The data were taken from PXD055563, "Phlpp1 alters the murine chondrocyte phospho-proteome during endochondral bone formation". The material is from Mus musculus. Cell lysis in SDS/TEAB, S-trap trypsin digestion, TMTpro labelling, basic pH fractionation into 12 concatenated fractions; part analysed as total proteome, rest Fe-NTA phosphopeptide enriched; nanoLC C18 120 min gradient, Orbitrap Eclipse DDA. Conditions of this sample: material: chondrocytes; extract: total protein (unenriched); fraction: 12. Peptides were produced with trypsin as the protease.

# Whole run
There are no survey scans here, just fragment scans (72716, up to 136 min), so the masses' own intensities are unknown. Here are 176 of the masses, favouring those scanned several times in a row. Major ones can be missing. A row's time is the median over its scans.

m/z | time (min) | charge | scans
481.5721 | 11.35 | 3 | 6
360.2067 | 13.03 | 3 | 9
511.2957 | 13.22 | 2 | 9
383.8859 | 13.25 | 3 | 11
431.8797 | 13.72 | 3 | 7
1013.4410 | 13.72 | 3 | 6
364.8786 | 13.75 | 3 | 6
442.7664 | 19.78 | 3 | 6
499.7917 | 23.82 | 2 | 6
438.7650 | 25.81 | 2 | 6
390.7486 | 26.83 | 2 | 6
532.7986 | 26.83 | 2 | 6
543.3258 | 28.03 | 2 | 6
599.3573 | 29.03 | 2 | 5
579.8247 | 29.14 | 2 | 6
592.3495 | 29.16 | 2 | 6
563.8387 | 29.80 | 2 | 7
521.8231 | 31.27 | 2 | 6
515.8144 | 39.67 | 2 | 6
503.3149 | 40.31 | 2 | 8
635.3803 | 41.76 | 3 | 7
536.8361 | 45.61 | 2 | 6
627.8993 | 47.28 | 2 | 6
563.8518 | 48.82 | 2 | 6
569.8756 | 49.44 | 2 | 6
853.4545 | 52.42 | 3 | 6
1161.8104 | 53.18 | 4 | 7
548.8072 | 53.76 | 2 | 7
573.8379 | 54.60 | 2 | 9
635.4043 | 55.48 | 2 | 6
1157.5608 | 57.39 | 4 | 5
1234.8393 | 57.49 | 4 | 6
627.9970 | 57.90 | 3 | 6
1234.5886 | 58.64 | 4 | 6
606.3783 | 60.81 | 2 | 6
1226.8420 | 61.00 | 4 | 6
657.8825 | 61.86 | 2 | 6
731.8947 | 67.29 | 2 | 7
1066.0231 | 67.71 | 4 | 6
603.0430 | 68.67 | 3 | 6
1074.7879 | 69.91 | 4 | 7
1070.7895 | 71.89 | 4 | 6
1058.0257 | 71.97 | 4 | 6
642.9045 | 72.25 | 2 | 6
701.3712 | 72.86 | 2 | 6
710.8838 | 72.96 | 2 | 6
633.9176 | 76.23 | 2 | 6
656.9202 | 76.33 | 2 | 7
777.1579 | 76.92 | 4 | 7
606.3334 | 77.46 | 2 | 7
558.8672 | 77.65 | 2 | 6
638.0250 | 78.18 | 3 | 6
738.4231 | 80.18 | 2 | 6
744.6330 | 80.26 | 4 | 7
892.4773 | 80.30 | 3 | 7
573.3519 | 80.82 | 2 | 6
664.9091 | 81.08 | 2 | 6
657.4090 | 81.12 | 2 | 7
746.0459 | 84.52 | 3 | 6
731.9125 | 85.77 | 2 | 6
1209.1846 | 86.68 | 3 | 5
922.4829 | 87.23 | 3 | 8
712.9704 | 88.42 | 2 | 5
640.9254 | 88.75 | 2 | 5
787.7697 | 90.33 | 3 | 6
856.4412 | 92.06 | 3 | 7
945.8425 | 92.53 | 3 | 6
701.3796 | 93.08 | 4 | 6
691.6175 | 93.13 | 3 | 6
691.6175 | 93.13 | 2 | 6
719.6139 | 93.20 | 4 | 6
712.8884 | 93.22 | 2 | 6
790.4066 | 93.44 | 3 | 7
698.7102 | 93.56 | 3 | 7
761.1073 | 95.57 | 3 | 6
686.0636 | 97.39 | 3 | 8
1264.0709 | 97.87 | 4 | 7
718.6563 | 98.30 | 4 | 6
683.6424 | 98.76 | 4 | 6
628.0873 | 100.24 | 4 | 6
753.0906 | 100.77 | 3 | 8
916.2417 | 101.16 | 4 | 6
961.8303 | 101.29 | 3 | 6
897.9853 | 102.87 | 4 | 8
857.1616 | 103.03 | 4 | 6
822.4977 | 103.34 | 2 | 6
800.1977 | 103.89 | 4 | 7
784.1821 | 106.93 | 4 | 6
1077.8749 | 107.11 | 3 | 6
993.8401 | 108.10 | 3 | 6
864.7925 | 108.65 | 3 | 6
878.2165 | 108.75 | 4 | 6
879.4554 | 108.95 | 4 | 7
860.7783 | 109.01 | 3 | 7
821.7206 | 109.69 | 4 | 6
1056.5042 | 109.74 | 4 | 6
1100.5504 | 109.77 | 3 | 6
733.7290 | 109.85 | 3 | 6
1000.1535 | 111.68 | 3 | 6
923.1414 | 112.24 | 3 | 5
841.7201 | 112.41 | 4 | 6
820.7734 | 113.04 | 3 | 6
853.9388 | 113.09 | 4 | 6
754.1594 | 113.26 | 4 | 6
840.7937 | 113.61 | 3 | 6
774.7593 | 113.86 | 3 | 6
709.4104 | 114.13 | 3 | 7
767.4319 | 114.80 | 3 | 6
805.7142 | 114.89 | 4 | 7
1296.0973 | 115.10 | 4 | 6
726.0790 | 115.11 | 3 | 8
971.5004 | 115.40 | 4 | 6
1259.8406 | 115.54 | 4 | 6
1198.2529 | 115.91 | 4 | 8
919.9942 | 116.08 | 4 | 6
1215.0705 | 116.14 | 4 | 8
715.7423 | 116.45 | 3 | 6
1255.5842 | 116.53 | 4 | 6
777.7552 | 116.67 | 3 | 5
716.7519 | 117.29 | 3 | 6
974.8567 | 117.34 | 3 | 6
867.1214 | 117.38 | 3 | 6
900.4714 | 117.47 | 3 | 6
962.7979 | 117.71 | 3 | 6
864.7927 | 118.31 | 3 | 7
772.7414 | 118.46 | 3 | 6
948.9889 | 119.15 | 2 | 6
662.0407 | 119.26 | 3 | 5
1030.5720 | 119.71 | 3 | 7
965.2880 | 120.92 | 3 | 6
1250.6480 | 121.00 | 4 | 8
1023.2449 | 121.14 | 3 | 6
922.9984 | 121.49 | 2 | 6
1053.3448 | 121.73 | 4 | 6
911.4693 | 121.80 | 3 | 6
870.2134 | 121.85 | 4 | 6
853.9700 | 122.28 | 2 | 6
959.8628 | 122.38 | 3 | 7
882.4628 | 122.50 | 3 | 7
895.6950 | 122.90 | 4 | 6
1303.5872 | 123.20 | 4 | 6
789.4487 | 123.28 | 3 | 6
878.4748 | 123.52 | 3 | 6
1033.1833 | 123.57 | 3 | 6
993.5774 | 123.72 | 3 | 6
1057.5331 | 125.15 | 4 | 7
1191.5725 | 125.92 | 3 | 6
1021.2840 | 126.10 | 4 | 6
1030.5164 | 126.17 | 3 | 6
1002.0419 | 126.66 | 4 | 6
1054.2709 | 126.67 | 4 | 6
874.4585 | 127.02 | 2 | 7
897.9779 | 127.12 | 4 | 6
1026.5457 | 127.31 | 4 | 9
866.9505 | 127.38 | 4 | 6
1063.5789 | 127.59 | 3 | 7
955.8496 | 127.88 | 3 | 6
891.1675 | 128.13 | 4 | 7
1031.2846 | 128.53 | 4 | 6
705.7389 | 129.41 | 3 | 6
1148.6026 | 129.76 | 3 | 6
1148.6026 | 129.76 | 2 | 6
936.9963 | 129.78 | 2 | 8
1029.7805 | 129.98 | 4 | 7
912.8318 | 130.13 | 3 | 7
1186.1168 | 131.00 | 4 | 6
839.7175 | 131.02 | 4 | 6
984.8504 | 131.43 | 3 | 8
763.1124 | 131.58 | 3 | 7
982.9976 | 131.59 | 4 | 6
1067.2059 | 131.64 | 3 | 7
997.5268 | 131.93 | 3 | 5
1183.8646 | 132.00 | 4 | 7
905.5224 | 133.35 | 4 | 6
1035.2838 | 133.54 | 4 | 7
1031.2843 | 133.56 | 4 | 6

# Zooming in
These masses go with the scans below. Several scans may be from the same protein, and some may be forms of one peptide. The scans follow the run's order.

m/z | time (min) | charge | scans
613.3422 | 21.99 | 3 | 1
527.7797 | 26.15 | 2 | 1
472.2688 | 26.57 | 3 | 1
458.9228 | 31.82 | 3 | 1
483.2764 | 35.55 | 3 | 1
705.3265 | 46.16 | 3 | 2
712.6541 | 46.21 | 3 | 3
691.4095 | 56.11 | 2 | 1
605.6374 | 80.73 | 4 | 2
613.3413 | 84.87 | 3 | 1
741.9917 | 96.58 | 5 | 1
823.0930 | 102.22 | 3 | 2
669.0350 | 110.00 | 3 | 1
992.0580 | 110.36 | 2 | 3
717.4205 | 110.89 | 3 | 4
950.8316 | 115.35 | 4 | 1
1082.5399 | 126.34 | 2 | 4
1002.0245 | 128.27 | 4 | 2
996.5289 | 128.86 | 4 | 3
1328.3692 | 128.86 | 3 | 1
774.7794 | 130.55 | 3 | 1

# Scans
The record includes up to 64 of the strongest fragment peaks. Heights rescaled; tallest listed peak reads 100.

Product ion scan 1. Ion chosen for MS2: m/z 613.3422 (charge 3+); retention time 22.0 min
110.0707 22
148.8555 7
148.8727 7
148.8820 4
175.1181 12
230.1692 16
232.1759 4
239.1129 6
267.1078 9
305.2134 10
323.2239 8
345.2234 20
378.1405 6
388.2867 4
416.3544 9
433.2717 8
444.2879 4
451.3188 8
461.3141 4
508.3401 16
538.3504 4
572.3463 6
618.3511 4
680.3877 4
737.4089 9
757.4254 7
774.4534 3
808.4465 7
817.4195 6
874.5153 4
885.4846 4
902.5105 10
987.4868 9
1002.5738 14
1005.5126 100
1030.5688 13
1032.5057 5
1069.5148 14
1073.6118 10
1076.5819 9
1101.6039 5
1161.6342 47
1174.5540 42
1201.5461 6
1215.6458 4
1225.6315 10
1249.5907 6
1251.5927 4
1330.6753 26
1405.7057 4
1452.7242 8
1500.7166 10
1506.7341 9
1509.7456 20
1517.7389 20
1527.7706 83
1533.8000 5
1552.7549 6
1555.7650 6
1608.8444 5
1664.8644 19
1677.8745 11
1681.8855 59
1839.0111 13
Fragment matches:
ion	m/z
y1 +K[+304.2071]	451.32
y2 +G	508.34
y4 +GD	680.39
y5 +G	737.41
y6 +A	808.45
b1 +[+304.2071]-R	461.31
b4 +QGQ	774.45
b5 +Q	902.51
b6 +Q	1030.57
b7 +A	1101.60
b9 +GG	1215.65
b10 +D	1330.68
b2-NH3	572.35
b4-NH3	757.43
b5-NH3	885.48
a5	874.52
a6	1002.57
a7	1073.61
whole tag	305.21
Best match: [+304.2071]-RQGQQQAGGDGK[+304.2071]
Reliability: probable, 90%

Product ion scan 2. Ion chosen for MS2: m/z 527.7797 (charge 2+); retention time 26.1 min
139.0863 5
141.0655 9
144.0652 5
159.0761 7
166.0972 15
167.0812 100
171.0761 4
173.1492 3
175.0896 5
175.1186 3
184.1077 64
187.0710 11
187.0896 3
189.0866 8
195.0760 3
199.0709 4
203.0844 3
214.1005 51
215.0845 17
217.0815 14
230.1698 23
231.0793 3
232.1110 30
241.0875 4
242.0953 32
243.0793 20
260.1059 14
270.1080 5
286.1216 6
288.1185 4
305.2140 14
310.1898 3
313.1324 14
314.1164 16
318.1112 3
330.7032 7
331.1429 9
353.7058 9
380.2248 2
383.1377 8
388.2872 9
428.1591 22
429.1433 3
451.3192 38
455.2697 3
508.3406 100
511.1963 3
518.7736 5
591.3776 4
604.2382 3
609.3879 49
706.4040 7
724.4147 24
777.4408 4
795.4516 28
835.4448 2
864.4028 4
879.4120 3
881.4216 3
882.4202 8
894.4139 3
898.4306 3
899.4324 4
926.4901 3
Fragment matches:
ion	m/z
y1 +K[+304.2071]	451.32
y2 +G	508.34
y3 +T	609.39
y4 +D	724.41
y5 +A	795.45
y6 +M	926.49
b2 +QM	260.11
b3 +A	331.14
b6 +DTG	604.24
y3-H2O	591.38
y4-H2O	706.40
y4-H2O++	353.71
y5-H2O	777.44
b2-H2O	242.10
b2-NH3	243.08
b3-H2O	313.13
b3-NH3	314.12
b4-H2O	428.16
b4-NH3	429.14
a2	232.11
precursor-H2O++	518.77
internal TG-H2O	141.07
internal TG	159.08
internal MA-CO	175.09
internal AD	187.07
internal DT-CO	189.09
internal DT-H2O	199.07
internal MA	203.08
internal DT	217.08
internal ADT-H2O	270.11
internal ADT	288.12
internal MAD	318.11
whole tag	305.21
Best match: QMADTGK[+304.2071]
Reliability: secure, 99%

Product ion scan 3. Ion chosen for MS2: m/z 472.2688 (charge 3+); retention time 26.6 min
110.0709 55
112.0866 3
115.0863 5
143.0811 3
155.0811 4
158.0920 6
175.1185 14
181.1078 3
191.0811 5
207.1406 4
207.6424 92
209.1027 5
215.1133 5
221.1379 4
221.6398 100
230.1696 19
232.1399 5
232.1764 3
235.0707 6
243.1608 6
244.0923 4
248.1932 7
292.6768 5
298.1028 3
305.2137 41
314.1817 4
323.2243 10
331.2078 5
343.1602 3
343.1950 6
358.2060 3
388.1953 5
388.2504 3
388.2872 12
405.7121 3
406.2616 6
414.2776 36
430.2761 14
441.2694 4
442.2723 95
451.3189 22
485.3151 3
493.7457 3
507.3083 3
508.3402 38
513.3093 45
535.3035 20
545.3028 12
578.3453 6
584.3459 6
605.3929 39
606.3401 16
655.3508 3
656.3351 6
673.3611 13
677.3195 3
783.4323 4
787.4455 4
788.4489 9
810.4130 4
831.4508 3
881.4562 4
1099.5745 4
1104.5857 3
Fragment matches:
ion	m/z
y1 +K[+304.2071]	451.32
y2 +G	508.34
y3 +P	605.39
y5 +EN[-17.0265]	831.45
b1 +[+304.2071]-H	442.27
b1++	221.64
b2 +A	513.31
b3 +A	584.35
b3++	292.68
y4-NH3++	343.20
a1	414.28
a2	485.32
internal AA-CO	115.09
internal AA	143.08
internal PG	155.08
internal AEN[-17.0265]	298.10
imm(H)	110.07
whole tag	305.21
Best match: [+304.2071]-HAAEN[-17.0265]PGK[+304.2071]
Reliability: favoured, 65%

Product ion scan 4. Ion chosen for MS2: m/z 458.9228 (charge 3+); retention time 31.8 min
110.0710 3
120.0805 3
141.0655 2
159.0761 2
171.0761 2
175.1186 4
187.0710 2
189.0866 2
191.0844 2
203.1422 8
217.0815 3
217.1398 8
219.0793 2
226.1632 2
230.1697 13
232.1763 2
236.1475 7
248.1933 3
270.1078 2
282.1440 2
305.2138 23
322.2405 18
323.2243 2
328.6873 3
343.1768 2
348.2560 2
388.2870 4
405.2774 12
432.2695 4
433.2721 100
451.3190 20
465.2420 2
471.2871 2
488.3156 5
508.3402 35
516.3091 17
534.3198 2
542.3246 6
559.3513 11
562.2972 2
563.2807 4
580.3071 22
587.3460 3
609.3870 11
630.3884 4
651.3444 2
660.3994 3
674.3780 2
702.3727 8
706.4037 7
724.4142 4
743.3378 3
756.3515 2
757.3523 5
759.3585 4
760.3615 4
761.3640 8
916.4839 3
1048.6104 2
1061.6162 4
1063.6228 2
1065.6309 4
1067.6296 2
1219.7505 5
Compared with scan 2, this peptide measures about 320.20 Da heavier. Shared peaks include scan 2's y1, y2, y3 and y4. Moved by the same mass: that scan's b2 to 580.31, b3 to 651.34.
Fragment matches:
ion	m/z
y1 +K[+304.2071]	451.32
y1++	226.16
y2 +G	508.34
y3 +T	609.39
y4 +D	724.41
b1 +[+304.2071]-Q	433.27
b2 +M[+15.9949]	580.31
b3 +A	651.34
y4-H2O	706.40
b2-CH4SO	516.31
b2-H2O	562.30
b2-NH3	563.28
b3-CH4SO	587.35
b4-CH4SO	702.37
a1	405.28
internal TG-H2O	141.07
internal TG	159.08
internal AD	187.07
internal DT-CO	189.09
internal M[+15.9949]A-CO	191.08
internal DT	217.08
internal M[+15.9949]A	219.08
whole tag	305.21
Best match: [+304.2071]-QM[+15.9949]ADTGK[+304.2071]
Reliability: secure, 99%

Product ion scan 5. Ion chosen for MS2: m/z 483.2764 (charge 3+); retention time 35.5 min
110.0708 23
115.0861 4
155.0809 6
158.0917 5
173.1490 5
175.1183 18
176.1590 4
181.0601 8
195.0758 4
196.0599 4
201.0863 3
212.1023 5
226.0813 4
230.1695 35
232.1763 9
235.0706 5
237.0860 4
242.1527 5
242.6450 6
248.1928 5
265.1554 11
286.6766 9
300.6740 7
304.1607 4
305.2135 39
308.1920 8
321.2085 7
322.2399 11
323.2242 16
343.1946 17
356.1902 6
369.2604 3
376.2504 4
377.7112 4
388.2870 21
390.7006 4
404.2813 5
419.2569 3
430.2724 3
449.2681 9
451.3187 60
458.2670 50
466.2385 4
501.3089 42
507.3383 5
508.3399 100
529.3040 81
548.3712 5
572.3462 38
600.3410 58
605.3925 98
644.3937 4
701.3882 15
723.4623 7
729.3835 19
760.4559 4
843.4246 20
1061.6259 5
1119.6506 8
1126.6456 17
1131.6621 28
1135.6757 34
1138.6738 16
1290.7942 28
Fragment matches:
ion	m/z
y1 +K[+304.2071]	451.32
y2 +G	508.34
y3 +P	605.39
b1 +[+304.2071]-H[+15.9949]	458.27
b2 +A	529.30
b2++	265.16
b3 +A	600.34
b3++	300.67
b4 +E	729.38
b5 +N	843.42
b4-H2O++	356.19
a1	430.27
a2	501.31
a3	572.35
a4	701.39
internal PG	155.08
internal AE	201.09
internal NP	212.10
imm(H)	110.07
whole tag	305.21
Best match: [+304.2071]-H[+15.9949]AAENPGK[+304.2071]
Reliability: probable, 90%

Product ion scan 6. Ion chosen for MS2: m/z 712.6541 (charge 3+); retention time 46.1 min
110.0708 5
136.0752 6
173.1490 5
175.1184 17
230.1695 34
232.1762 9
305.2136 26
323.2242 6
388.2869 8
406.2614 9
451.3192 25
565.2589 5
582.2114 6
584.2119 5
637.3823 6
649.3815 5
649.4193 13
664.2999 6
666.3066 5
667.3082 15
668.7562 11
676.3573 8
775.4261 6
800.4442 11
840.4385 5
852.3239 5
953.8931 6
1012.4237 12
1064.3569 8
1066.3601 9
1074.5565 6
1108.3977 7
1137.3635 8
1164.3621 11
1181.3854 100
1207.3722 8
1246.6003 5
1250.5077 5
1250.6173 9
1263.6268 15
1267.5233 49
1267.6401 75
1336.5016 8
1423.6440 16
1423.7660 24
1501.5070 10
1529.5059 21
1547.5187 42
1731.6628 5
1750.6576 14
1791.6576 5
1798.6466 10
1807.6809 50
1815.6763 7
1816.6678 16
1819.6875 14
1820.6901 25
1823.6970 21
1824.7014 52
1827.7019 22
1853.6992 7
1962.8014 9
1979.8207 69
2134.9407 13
Fragment matches:
ion	m/z
y1 +K[+304.2071]	451.32
y3 +GE	637.38
y4 +Y	800.44
b1 +[+304.2071]-T	406.26
b8	1336.50
imm(Y)	136.08
whole tag	305.21
Best match: [+304.2071]-TC[+57.0215]NC[+57.0215]ETEDYGEK[+304.2071] plus a sodium ion in place of a proton (+21.982 Da), site not determined
Reliability: uncertain, 40%

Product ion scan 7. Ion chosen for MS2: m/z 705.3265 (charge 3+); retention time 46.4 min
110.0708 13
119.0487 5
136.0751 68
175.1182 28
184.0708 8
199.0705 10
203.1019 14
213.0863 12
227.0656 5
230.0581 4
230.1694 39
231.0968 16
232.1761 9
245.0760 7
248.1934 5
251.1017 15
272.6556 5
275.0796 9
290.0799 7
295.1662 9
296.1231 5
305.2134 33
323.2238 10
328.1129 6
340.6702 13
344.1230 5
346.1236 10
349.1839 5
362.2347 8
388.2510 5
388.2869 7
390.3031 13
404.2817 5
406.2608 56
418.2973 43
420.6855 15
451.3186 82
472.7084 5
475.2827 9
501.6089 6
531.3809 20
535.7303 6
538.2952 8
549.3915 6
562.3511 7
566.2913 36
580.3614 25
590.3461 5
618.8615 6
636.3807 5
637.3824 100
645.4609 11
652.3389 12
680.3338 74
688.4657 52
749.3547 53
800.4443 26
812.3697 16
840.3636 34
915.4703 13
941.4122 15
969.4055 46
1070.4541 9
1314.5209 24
Fragment matches:
ion	m/z
y1 +K[+304.2071]	451.32
y2 +E	580.36
y3 +G	637.38
y4 +Y	800.44
y5 +D	915.47
b1 +[+304.2071]-T	406.26
b2 +C[+57.0215]	566.29
b3 +N	680.33
b4 +C[+57.0215]	840.36
b5 +E	969.41
b6 +T	1070.45
b8 +ED	1314.52
y2-H2O	562.35
a2	538.30
a3	652.34
a4	812.37
a5	941.41
internal ET-CO	203.10
internal ET-H2O	213.09
internal ED-H2O	227.07
internal ET	231.10
internal ED	245.08
internal C[+57.0215]N	275.08
internal C[+57.0215]E	290.08
internal TED-H2O	328.11
internal TED	346.12
imm(Y)	136.08
whole tag	305.21
Best match: [+304.2071]-TC[+57.0215]NC[+57.0215]ETEDYGEK[+304.2071]
Reliability: secure, 99%

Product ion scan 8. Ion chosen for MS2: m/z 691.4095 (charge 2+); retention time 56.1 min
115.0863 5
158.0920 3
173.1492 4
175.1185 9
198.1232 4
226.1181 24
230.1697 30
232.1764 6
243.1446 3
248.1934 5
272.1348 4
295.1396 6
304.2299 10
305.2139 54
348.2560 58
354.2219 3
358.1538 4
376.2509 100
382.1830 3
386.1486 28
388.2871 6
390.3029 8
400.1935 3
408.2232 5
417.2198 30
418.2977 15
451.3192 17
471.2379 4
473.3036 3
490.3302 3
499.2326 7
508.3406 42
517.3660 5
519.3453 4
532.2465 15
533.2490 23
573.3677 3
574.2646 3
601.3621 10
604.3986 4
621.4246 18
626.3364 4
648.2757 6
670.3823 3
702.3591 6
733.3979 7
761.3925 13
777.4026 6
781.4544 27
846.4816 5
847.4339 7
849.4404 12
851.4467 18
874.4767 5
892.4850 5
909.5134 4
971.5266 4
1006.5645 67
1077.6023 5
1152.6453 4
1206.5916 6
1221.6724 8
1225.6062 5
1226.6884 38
Fragment matches:
ion	m/z
y1 +K[+304.2071]	451.32
y2 +G	508.34
y3 +L	621.42
y4 +C[+57.0215]	781.45
y5 +Q	909.51
y6 +P	1006.56
b1 +[+304.2071]-A	376.25
b2 +P	473.30
b3 +Q	601.36
b4 +C[+57.0215]	761.39
b5 +L	874.48
y2-H2O	490.33
y3-NH3	604.40
y5-NH3	892.49
a1	348.26
a3	573.37
a4	733.40
a5	846.48
internal PQ-CO	198.12
internal PQ	226.12
internal PQC[+57.0215]	386.15
internal PQC[+57.0215]L	499.23
whole tag	305.21
Best match: [+304.2071]-APQC[+57.0215]LGK[+304.2071]
Reliability: secure, 99%

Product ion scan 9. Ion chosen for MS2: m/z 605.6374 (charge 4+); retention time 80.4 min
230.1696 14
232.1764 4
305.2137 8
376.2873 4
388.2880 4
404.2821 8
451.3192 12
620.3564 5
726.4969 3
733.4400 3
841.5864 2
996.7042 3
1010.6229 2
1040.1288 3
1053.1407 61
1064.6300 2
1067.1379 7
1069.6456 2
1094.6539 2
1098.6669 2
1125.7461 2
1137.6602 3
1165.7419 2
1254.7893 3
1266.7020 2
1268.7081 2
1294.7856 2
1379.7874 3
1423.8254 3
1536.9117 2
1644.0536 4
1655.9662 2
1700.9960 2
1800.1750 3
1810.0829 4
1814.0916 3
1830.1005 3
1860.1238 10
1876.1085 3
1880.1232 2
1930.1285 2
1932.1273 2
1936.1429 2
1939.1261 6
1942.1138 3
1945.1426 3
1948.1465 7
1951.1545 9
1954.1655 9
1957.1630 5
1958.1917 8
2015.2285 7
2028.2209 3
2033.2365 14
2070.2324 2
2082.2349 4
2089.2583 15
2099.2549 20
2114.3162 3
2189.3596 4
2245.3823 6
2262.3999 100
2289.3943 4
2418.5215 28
Fragment matches:
ion	m/z
y1 +K[+304.2071]	451.32
y3 +LK[+304.2071]	996.70
y4 +E	1125.75
y5 +E	1254.79
y7 +LK[+304.2071]	1800.18
b1 +[+304.2071]-V	404.28
b3 +SE	620.36
b4 +L	733.44
b5 +K[+304.2071]	1165.74
b6 +E	1294.79
b7 +E	1423.83
b8 +L	1536.91
a1	376.29
whole tag	305.21
Best match: [+304.2071]-VSELK[+304.2071]EELK[+304.2071]K[+304.2071]
Reliability: probable, 90%

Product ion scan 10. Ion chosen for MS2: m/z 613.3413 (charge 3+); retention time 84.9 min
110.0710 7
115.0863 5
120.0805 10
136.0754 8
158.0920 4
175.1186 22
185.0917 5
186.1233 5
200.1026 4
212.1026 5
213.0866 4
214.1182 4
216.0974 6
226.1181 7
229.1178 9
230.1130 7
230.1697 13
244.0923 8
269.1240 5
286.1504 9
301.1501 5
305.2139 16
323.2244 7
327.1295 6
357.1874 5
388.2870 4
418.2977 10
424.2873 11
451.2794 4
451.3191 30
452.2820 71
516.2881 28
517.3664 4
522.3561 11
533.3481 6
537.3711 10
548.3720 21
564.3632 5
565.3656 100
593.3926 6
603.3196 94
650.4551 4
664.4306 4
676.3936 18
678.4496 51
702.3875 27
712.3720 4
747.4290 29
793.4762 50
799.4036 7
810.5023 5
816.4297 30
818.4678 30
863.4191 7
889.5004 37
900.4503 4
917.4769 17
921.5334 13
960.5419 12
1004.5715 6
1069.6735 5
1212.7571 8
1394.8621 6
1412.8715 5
Fragment matches:
ion	m/z
y1 +R	175.12
y5	516.29
y6 +S	603.32
y7 +V	702.39
y8 +N	816.43
y9 +T	917.48
b1 +[+304.2071]-F	452.28
b2 +I	565.37
b3 +L	678.45
b4 +D	793.48
b5 +Q	921.53
y1-NH3	158.09
y2-NH3	286.15
y3-NH3	357.19
y8-NH3	799.40
y9-NH3	900.45
b6-H2O	1004.57
a1	424.29
a2	537.37
a3	650.46
internal NV-CO	186.12
internal AQ	200.10
internal QT-H2O	212.10
internal NV	214.12
internal TN	216.10
internal LD	229.12
internal QT	230.11
internal DQ	244.09
internal NVS	301.15
imm(F)	120.08
whole tag	305.21
Best match: [+304.2071]-FILDQTNVSAAAQR
Reliability: secure, 99%

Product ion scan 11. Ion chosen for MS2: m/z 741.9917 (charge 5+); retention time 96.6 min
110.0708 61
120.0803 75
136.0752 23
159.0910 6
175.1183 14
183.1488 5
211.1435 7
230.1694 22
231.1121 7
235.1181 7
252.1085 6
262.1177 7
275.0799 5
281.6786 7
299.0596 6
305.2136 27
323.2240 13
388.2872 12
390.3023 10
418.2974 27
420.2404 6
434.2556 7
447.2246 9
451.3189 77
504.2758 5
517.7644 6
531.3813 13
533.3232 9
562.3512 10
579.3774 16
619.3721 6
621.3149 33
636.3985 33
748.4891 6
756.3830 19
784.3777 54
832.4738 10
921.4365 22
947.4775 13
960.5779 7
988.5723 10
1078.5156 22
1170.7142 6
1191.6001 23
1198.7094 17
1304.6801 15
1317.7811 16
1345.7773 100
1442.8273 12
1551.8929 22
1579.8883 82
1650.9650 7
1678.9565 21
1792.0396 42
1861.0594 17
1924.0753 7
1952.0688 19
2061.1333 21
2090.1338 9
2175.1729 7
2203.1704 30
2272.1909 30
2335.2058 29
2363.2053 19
Fragment matches:
ion	m/z
y1 +K[+304.2071]	451.32
y2 +Q	579.38
y3 +G	636.40
b1 +[+304.2071]-E	434.26
b2 +V	533.32
b5 +LAD	832.47
b6 +R	988.57
b8 +PL	1198.71
b9 +F	1345.78
b10 +P	1442.83
b11 +H	1579.89
b12 +V	1678.96
b13 +L	1792.04
b14 +C[+57.0215]	1952.07
b16 +HN	2203.17
b17 +C[+57.0215]	2363.21
y2-NH3	562.35
y2-NH3++	281.68
y3-NH3	619.37
a6	960.58
a8	1170.71
a9	1317.78
a11	1551.89
a12	1650.97
a14	1924.08
a16	2175.17
a17	2335.21
internal PL-CO	183.15
internal PL	211.14
internal PH	235.12
internal HN	252.11
internal FN	262.12
internal NC[+57.0215]	275.08
internal AVEF	447.22
imm(H)	110.07
imm(F)	120.08
whole tag	305.21
Best match: [+304.2071]-EVLADRPLFPHVLC[+57.0215]HNC[+57.0215]AVEFNFGQK[+304.2071]
Reliability: secure, 99%

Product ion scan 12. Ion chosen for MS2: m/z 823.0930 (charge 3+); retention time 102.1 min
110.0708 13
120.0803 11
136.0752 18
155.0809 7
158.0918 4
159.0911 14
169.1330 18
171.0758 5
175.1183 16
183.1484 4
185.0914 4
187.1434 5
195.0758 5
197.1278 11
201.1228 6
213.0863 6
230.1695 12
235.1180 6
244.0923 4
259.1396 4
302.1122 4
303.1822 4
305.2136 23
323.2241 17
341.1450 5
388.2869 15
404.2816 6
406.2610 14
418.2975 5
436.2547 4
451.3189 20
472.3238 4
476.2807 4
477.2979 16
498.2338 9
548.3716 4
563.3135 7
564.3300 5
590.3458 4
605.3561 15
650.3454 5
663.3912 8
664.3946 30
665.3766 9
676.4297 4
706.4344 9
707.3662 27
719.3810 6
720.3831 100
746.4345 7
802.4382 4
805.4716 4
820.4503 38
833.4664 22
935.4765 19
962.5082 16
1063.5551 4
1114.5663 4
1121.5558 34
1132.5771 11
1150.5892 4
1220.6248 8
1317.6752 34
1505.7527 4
Fragment matches:
ion	m/z
y1 +R	175.12
y4 +SLT	476.28
y5 +S	563.31
y6 +S	650.35
y7 +G	707.37
y8 +L	820.45
y9 +D	935.48
y10 +W	1121.56
y11 +V	1220.62
y12 +P	1317.68
y14 +TS	1505.75
b1 +[+304.2071]-T	406.26
b2 +A	477.30
b3 +Q	605.36
b4 +D	720.38
b5 +L	833.47
b6 +E	962.51
b7 +T	1063.56
b8 +S	1150.59
y1-NH3	158.09
y2-NH3	259.14
y8-H2O	802.44
b8-H2O	1132.58
a5	805.47
internal PV-CO	169.13
internal SP	185.09
internal PV	197.13
internal SL	201.12
internal QD	244.09
internal WD	302.11
internal PVWD	498.23
imm(W)	159.09
whole tag	305.21
Best match: [+304.2071]-TAQDLETSPVWDLGSSSLTR
Reliability: secure, 99%

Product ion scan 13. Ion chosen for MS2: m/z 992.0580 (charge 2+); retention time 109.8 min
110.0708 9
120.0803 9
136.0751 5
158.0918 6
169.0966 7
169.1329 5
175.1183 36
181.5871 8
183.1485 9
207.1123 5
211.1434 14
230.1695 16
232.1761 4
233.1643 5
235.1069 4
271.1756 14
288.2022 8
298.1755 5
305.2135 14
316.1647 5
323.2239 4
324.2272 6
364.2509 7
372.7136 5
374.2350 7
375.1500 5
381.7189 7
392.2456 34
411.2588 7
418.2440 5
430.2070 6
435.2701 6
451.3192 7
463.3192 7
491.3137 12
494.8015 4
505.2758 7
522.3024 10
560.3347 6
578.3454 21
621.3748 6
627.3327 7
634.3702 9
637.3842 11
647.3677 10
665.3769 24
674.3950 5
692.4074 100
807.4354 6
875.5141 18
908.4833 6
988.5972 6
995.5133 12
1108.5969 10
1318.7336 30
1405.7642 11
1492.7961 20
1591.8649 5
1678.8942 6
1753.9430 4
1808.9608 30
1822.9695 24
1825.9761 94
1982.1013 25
Fragment matches:
ion	m/z
y1 +R	175.12
y2 +L	288.20
y3 +F	435.27
y4 +S	522.30
y5 +V	621.37
y6 +A	692.41
y7 +D	807.44
y8 +T	908.48
y9 +S	995.51
y10 +L	1108.60
y12 +PL	1318.73
y13 +S	1405.76
y14 +S	1492.80
y15 +V	1591.86
b1 +[+304.2071]-S	392.25
b2 +V	491.31
b3 +S	578.35
b4 +S	665.38
b6 +PL	875.51
b7 +L	988.60
y1-NH3	158.09
y2-NH3	271.18
y3-NH3	418.24
y4-NH3	505.28
y6-H2O	674.40
b3-H2O	560.33
b4-H2O	647.37
a1	364.25
a2	463.32
a4	637.38
internal PL-CO	183.15
internal SF-CO	207.11
internal PL	211.14
internal SF	235.11
internal SPL	298.18
internal PLL	324.23
internal STDA	375.15
internal SPLL	411.26
internal PLLSTD	627.33
imm(F)	120.08
whole tag	305.21
Best match: [+304.2071]-SVSSPLLSTDAVSFLR
Reliability: secure, 99%

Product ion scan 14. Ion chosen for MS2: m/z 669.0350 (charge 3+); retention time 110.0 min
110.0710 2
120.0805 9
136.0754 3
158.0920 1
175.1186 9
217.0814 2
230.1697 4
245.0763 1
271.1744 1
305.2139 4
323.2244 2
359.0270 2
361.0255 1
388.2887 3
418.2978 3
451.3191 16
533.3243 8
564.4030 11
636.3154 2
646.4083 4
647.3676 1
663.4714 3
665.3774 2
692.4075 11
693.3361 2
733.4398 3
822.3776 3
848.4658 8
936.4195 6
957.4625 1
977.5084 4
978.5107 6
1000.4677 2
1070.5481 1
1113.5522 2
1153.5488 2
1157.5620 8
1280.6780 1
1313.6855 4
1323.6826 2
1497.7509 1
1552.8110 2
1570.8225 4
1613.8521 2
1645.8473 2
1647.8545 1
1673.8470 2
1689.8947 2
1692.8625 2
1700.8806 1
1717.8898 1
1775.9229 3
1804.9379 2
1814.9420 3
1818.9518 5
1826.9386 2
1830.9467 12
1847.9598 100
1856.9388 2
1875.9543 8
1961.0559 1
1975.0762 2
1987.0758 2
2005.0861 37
Fragment matches:
ion	m/z
y1 +R	175.12
y6	692.41
y15	1613.85
b4	665.38
b10	1313.69
b13 +AVS	1570.82
b14 +F	1717.89
y1-NH3	158.09
y2-NH3	271.17
y9-NH3	1000.47
y10-NH3	1113.55
y12-NH3	1323.68
y14-NH3	1497.75
b4-H2O	647.37
b13-H2O	1552.81
a14	1689.89
precursor	2005.09
imm(F)	120.08
whole tag	305.21
Best match: [+304.2071]-SVSSPLLSTDAVSFLR plus a sodium ion in place of a proton (+21.982 Da), site not determined
Reliability: uncertain, 40%

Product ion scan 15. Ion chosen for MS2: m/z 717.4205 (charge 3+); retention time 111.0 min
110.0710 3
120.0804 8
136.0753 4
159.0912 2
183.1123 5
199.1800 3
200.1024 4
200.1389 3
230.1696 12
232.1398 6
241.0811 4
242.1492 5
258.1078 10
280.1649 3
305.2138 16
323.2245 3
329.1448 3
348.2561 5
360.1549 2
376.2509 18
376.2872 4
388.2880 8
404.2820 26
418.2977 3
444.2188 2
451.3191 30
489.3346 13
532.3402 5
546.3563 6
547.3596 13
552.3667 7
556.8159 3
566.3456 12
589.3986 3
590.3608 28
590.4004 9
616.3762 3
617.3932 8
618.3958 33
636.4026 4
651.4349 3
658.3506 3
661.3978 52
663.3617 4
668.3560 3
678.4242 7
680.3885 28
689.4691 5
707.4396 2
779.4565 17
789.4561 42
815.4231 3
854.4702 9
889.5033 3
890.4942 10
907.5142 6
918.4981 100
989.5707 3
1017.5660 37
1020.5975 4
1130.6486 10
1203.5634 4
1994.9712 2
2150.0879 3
Fragment matches:
ion	m/z
y1 +K[+304.2071]	451.32
y2 +D	566.35
y3 +N	680.39
y4 +V	779.46
y5 +Q	907.51
y6 +L	1020.60
b1 +[+304.2071]-V	404.28
b2 +W	590.36
b3 +A	661.40
b4 +Q	789.46
b5 +E	918.50
b6 +V	1017.57
b7 +L	1130.65
y3-NH3	663.36
y5-H2O	889.50
y5-NH3	890.49
a1	376.29
a6	989.57
internal AQ	200.10
internal LQ	242.15
internal QE	258.11
internal AQE	329.14
imm(W)	159.09
whole tag	305.21
Best match: [+304.2071]-VWAQEVLLQVNDK[+304.2071]
Reliability: secure, 99%

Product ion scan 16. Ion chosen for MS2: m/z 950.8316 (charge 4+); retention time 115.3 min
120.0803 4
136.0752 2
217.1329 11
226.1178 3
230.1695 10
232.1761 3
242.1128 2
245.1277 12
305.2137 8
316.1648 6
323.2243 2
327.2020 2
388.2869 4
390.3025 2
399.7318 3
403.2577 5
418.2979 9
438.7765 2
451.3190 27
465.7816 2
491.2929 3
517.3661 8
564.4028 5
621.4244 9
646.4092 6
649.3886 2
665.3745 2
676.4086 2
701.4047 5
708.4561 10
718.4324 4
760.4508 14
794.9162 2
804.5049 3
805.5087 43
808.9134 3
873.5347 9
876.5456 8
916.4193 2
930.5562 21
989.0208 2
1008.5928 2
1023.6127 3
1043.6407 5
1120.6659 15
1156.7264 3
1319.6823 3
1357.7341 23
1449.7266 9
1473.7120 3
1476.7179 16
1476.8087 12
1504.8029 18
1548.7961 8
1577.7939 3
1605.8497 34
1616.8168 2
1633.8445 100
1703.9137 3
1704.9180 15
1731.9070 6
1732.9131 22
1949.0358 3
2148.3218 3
Fragment matches:
ion	m/z
y1 +K[+304.2071]	451.32
y10	2148.32
b1 +[+304.2071]-I	418.30
b2 +V	517.37
b3 +E	646.41
b4 +N	760.45
b5 +L	873.53
b6 +G	930.56
b7 +I	1043.64
b8 +L	1156.73
a1	390.30
imm(F)	120.08
whole tag	305.21
Best match: [+304.2071]-IVENLGILTGPQLFSLNK[+304.2071]EELK[+304.2071]K[+304.2071]
Reliability: probable, 90%

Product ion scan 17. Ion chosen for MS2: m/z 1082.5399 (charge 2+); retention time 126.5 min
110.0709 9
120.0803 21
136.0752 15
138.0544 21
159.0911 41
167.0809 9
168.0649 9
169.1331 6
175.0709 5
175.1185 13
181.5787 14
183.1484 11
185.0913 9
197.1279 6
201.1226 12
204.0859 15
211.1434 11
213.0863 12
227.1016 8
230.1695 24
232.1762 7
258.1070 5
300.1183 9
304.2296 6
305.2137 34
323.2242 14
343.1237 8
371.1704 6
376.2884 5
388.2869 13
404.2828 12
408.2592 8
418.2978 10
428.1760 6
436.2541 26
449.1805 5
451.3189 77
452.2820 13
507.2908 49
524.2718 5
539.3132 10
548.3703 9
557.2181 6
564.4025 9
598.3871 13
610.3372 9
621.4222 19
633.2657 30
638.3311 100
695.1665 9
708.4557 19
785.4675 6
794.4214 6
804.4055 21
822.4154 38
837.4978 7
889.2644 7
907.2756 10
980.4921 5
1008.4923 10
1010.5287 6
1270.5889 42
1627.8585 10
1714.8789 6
Fragment matches: none made
Best match: no confident match

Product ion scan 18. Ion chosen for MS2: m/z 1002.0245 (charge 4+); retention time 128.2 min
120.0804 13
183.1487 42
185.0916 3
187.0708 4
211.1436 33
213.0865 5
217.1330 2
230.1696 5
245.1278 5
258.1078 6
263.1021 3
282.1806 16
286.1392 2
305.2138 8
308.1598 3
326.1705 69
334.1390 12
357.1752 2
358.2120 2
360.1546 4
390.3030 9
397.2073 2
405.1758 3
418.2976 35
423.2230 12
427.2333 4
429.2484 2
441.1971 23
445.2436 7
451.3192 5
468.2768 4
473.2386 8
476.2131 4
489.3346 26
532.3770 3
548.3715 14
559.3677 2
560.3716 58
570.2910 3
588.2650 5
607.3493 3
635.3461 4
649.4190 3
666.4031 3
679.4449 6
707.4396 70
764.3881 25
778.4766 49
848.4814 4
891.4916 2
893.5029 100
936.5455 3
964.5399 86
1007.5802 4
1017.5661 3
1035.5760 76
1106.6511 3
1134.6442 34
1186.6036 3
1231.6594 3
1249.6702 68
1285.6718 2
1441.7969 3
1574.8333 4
Fragment matches:
ion	m/z
y1 +K[+304.2071]	451.32
y2 +P	548.37
y3 +T	649.42
b3 +[+304.2071]-SGW	635.35
b4 +E	764.39
b8	1186.60
b9 +V	1285.67
a3	607.35
whole tag	305.21
Best match: [+304.2071]-SGWEPPLDVLQEAPWEVEGLASVPSDQLTPK[+304.2071], carrying a sodium ion in place of a proton (+21.982 Da) at an undetermined site
Reliability: uncertain, 40%

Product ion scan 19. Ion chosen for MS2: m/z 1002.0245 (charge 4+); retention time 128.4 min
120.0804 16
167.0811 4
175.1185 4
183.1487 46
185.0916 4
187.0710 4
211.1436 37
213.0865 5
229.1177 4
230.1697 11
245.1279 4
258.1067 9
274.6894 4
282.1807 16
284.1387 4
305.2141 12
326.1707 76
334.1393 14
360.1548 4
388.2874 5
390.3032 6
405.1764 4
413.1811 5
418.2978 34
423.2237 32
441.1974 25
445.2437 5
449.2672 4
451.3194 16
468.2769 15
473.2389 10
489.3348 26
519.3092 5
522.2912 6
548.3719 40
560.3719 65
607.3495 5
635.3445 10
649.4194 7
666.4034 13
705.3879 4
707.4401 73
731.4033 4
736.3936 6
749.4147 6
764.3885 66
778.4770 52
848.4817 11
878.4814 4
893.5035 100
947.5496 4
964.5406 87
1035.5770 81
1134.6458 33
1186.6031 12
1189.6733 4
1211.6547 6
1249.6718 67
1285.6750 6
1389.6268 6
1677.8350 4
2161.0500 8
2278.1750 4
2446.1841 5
Fragment matches:
ion	m/z
y1 +K[+304.2071]	451.32
y2 +P	548.37
y2++	274.69
y3 +T	649.42
y8	1189.67
b2 +[+304.2071]-SG	449.27
b3 +W	635.34
b4 +E	764.39
b8	1186.60
b9 +V	1285.68
b12 +LQE[+21.9819]	1677.84
b16	2161.05
b19 +VEG	2446.18
a3	607.35
a4	736.39
whole tag	305.21
Best match: [+304.2071]-SGWEPPLDVLQEAPWEVEGLASVPSDQLTPK[+304.2071] and a sodium ion in place of a proton (+21.982 Da), position not fixed by the fragments
Reliability: uncertain, 40%

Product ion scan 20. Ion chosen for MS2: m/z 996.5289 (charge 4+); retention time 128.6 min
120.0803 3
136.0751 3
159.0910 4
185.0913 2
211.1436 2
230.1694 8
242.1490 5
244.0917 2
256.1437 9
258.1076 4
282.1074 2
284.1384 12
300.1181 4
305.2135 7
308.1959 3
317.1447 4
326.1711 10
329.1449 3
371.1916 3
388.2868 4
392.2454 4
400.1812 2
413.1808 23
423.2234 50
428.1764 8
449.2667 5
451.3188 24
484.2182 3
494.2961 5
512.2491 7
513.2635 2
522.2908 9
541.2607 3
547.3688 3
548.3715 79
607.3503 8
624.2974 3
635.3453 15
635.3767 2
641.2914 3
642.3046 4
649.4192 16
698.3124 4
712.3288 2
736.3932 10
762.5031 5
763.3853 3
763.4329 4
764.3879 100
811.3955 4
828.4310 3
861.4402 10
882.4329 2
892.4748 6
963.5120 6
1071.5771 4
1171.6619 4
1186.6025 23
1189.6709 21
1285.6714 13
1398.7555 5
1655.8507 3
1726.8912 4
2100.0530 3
Fragment matches:
ion	m/z
y1 +K[+304.2071]	451.32
y2 +P	548.37
y3 +T	649.42
y4 +L	762.50
y8	1189.67
b1 +[+304.2071]-S	392.25
b2 +G	449.27
b3 +W	635.35
b4 +E	764.39
b5 +P	861.44
b7 +PL	1071.58
b8 +D	1186.60
b9 +V	1285.67
b10 +L	1398.76
b12 +QE	1655.85
b13 +A	1726.89
y6-H2O++	494.30
y8-H2O	1171.66
a3	607.35
a4	736.39
internal PS	185.09
internal PL	211.14
internal LQ	242.15
internal DQ	244.09
internal PW-CO	256.14
internal QE	258.11
internal PSD-H2O	282.11
internal PW	284.14
internal PSD	300.12
internal PPL	308.20
internal PLD	326.17
internal QEA	329.14
internal LQE	371.19
internal WEP	413.18
internal PPLD	423.22
internal PSDQ	428.18
internal EAPW	484.22
internal PWEV	512.25
internal PPLDV	522.29
internal PSDQL	541.26
internal PPLDVL	635.38
internal PWEVE	641.29
internal PSDQLT	642.30
internal PWEVEG	698.31
imm(W)	159.09
whole tag	305.21
Best match: [+304.2071]-SGWEPPLDVLQEAPWEVEGLASVPSDQLTPK[+304.2071]
Reliability: secure, 99%

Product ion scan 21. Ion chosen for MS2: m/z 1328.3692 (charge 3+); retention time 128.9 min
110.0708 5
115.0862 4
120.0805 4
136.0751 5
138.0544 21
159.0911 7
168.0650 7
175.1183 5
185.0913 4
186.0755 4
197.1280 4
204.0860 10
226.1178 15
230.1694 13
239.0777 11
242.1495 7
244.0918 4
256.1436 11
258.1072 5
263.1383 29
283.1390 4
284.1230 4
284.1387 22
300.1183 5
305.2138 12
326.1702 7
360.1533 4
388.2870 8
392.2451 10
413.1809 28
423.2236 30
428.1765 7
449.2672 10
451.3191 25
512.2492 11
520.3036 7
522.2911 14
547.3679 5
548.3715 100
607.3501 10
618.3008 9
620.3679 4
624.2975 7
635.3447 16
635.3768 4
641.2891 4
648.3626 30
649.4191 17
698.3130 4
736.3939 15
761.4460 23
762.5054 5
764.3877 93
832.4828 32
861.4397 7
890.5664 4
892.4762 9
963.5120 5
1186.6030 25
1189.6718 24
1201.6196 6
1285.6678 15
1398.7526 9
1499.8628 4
The same neutral mass as scan 20, at another charge and at about the same time. Shared peaks include that scan's b8, b9, b10, y1, y2, y3, y4 and y8.
Fragment matches:
ion	m/z
y1 +K[+304.2071]	451.32
y2 +P	548.37
y3 +T	649.42
y4 +L	762.51
y5 +Q	890.57
y8 +PSD	1189.67
b1 +[+304.2071]-S	392.25
b2 +G	449.27
b3 +W	635.34
b4 +E	764.39
b5 +P	861.44
b8 +PLD	1186.60
b9 +V	1285.67
b10 +L	1398.75
a3	607.35
a4	736.39
internal PS	185.09
internal VP	197.13
internal LQ	242.15
internal DQ	244.09
internal PW-CO	256.14
internal QE	258.11
internal PW	284.14
internal PSD	300.12
internal PLD	326.17
internal WEP	413.18
internal PPLD	423.22
internal PSDQ	428.18
internal PWEV	512.25
internal PPLDV	522.29
internal PPLDVL	635.38
internal PWEVE	641.29
internal PWEVEG	698.31
imm(W)	159.09
whole tag	305.21
Best match: [+304.2071]-SGWEPPLDVLQEAPWEVEGLASVPSDQLTPK[+304.2071]
Reliability: probable, 90%

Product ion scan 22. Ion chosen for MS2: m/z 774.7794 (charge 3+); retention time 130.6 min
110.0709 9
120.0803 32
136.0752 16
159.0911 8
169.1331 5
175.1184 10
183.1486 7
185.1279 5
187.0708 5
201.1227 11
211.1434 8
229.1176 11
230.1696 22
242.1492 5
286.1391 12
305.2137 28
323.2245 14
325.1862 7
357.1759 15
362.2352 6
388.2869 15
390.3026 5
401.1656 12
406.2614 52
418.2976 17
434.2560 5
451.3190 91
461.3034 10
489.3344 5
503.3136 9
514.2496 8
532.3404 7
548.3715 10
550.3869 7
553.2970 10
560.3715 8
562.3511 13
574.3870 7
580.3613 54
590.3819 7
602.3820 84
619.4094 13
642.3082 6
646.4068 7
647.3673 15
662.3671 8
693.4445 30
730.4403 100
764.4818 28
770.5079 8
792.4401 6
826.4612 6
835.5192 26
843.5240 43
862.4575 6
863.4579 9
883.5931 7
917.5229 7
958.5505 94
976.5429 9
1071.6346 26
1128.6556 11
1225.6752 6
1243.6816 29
Fragment matches:
ion	m/z
y1 +K[+304.2071]	451.32
y2 +E	580.36
y3 +L	693.44
y4 +A	764.48
y5 +A	835.52
b1 +[+304.2071]-T	406.26
b2 +P	503.31
b3 +V	602.38
b4 +Q	730.44
b5 +L	843.52
b6 +D	958.55
b7 +L	1071.63
b8 +G	1128.66
b9 +D	1243.68
y2-H2O	562.35
b9-H2O	1225.68
a3	574.39
internal LA	185.13
internal LD-CO	201.12
internal LD	229.12
internal QL	242.15
internal DLG	286.14
internal PVQ	325.19
internal QLD	357.18
internal DLGD	401.17
internal PVQLD	553.30
whole tag	305.21
Best match: [+304.2071]-TPVQLDLGDMLAALEK[+304.2071]
Reliability: secure, 99%

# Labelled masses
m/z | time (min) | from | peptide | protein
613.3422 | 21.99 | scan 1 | [+304.2071]-RQGQQQAGGDGK[+304.2071] | Hnrnpu
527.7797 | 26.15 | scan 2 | QMADTGK[+304.2071] | Hnrnpu
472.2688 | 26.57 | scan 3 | [+304.2071]-HAAEN[-17.0265]PGK[+304.2071] (uncertain) | Hnrnpu, if the peptide is right
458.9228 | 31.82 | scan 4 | [+304.2071]-QM[+15.9949]ADTGK[+304.2071] | Hnrnpu
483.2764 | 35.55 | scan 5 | [+304.2071]-H[+15.9949]AAENPGK[+304.2071] | Hnrnpu
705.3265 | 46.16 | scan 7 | [+304.2071]-TC[+57.0215]NC[+57.0215]ETEDYGEK[+304.2071] | Hnrnpu
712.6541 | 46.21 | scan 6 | [+304.2071]-TC[+57.0215]NC[+57.0215]ETEDYGEK[+304.2071] + a sodium ion in place of a proton (+21.982 Da) (site open) (only a guess) | Hnrnpu, if the peptide is right
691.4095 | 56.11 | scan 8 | [+304.2071]-APQC[+57.0215]LGK[+304.2071] | Hnrnpu
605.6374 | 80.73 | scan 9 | [+304.2071]-VSELK[+304.2071]EELK[+304.2071]K[+304.2071] | Hnrnpu
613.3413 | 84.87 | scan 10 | [+304.2071]-FILDQTNVSAAAQR | Hnrnpu
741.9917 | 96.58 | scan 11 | [+304.2071]-EVLADRPLFPHVLC[+57.0215]HNC[+57.0215]AVEFNFGQK[+304.2071] | Hnrnpu
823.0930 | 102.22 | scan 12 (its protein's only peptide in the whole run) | [+304.2071]-TAQDLETSPVWDLGSSSLTR | Sec16a (rests on one peptide)
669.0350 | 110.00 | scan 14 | [+304.2071]-SVSSPLLSTDAVSFLR + a sodium ion in place of a proton (+21.982 Da) (site open) (only a guess) | Eps8l2, if the peptide is right
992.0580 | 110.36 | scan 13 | [+304.2071]-SVSSPLLSTDAVSFLR | Eps8l2
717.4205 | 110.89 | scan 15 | [+304.2071]-VWAQEVLLQVNDK[+304.2071] | Eps8l2
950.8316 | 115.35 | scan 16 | [+304.2071]-IVENLGILTGPQLFSLNK[+304.2071]EELK[+304.2071]K[+304.2071] | Eps8l2
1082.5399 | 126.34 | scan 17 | no label | -
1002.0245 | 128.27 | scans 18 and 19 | [+304.2071]-SGWEPPLDVLQEAPWEVEGLASVPSDQLTPK[+304.2071] and a sodium ion in place of a proton (+21.982 Da), position not fixed by the fragments (only a guess) | Eps8l2, if the peptide is right
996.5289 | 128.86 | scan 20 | [+304.2071]-SGWEPPLDVLQEAPWEVEGLASVPSDQLTPK[+304.2071] | Eps8l2
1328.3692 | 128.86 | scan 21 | [+304.2071]-SGWEPPLDVLQEAPWEVEGLASVPSDQLTPK[+304.2071] | Eps8l2
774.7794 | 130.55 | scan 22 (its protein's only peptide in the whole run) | [+304.2071]-TPVQLDLGDMLAALEK[+304.2071] | Secisbp2l (rests on one peptide)

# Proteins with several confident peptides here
- Scans 1, 2, 4, 5, 7, 8, 9, 10 and 11: 8 peptides of Heterogeneous nuclear ribonucleoprotein U (Hnrnpu, Q8VEK3). These scans cover residues 13-22, 199-210, 364-375, 413-438, 493-500, 521-527, 535-541 and 553-566 of its 800 residues. Scans 3 and 6 may belong here too.
- Scans 13, 15, 16, 20 and 21: 4 peptides of Epidermal growth factor receptor kinase substrate 8-like protein 2 (Eps8l2, Q99K30). These scans cover residues 87-99, 369-384, 424-454 and 649-671 of its 729 residues. Scans 14, 18 and 19 may belong here too.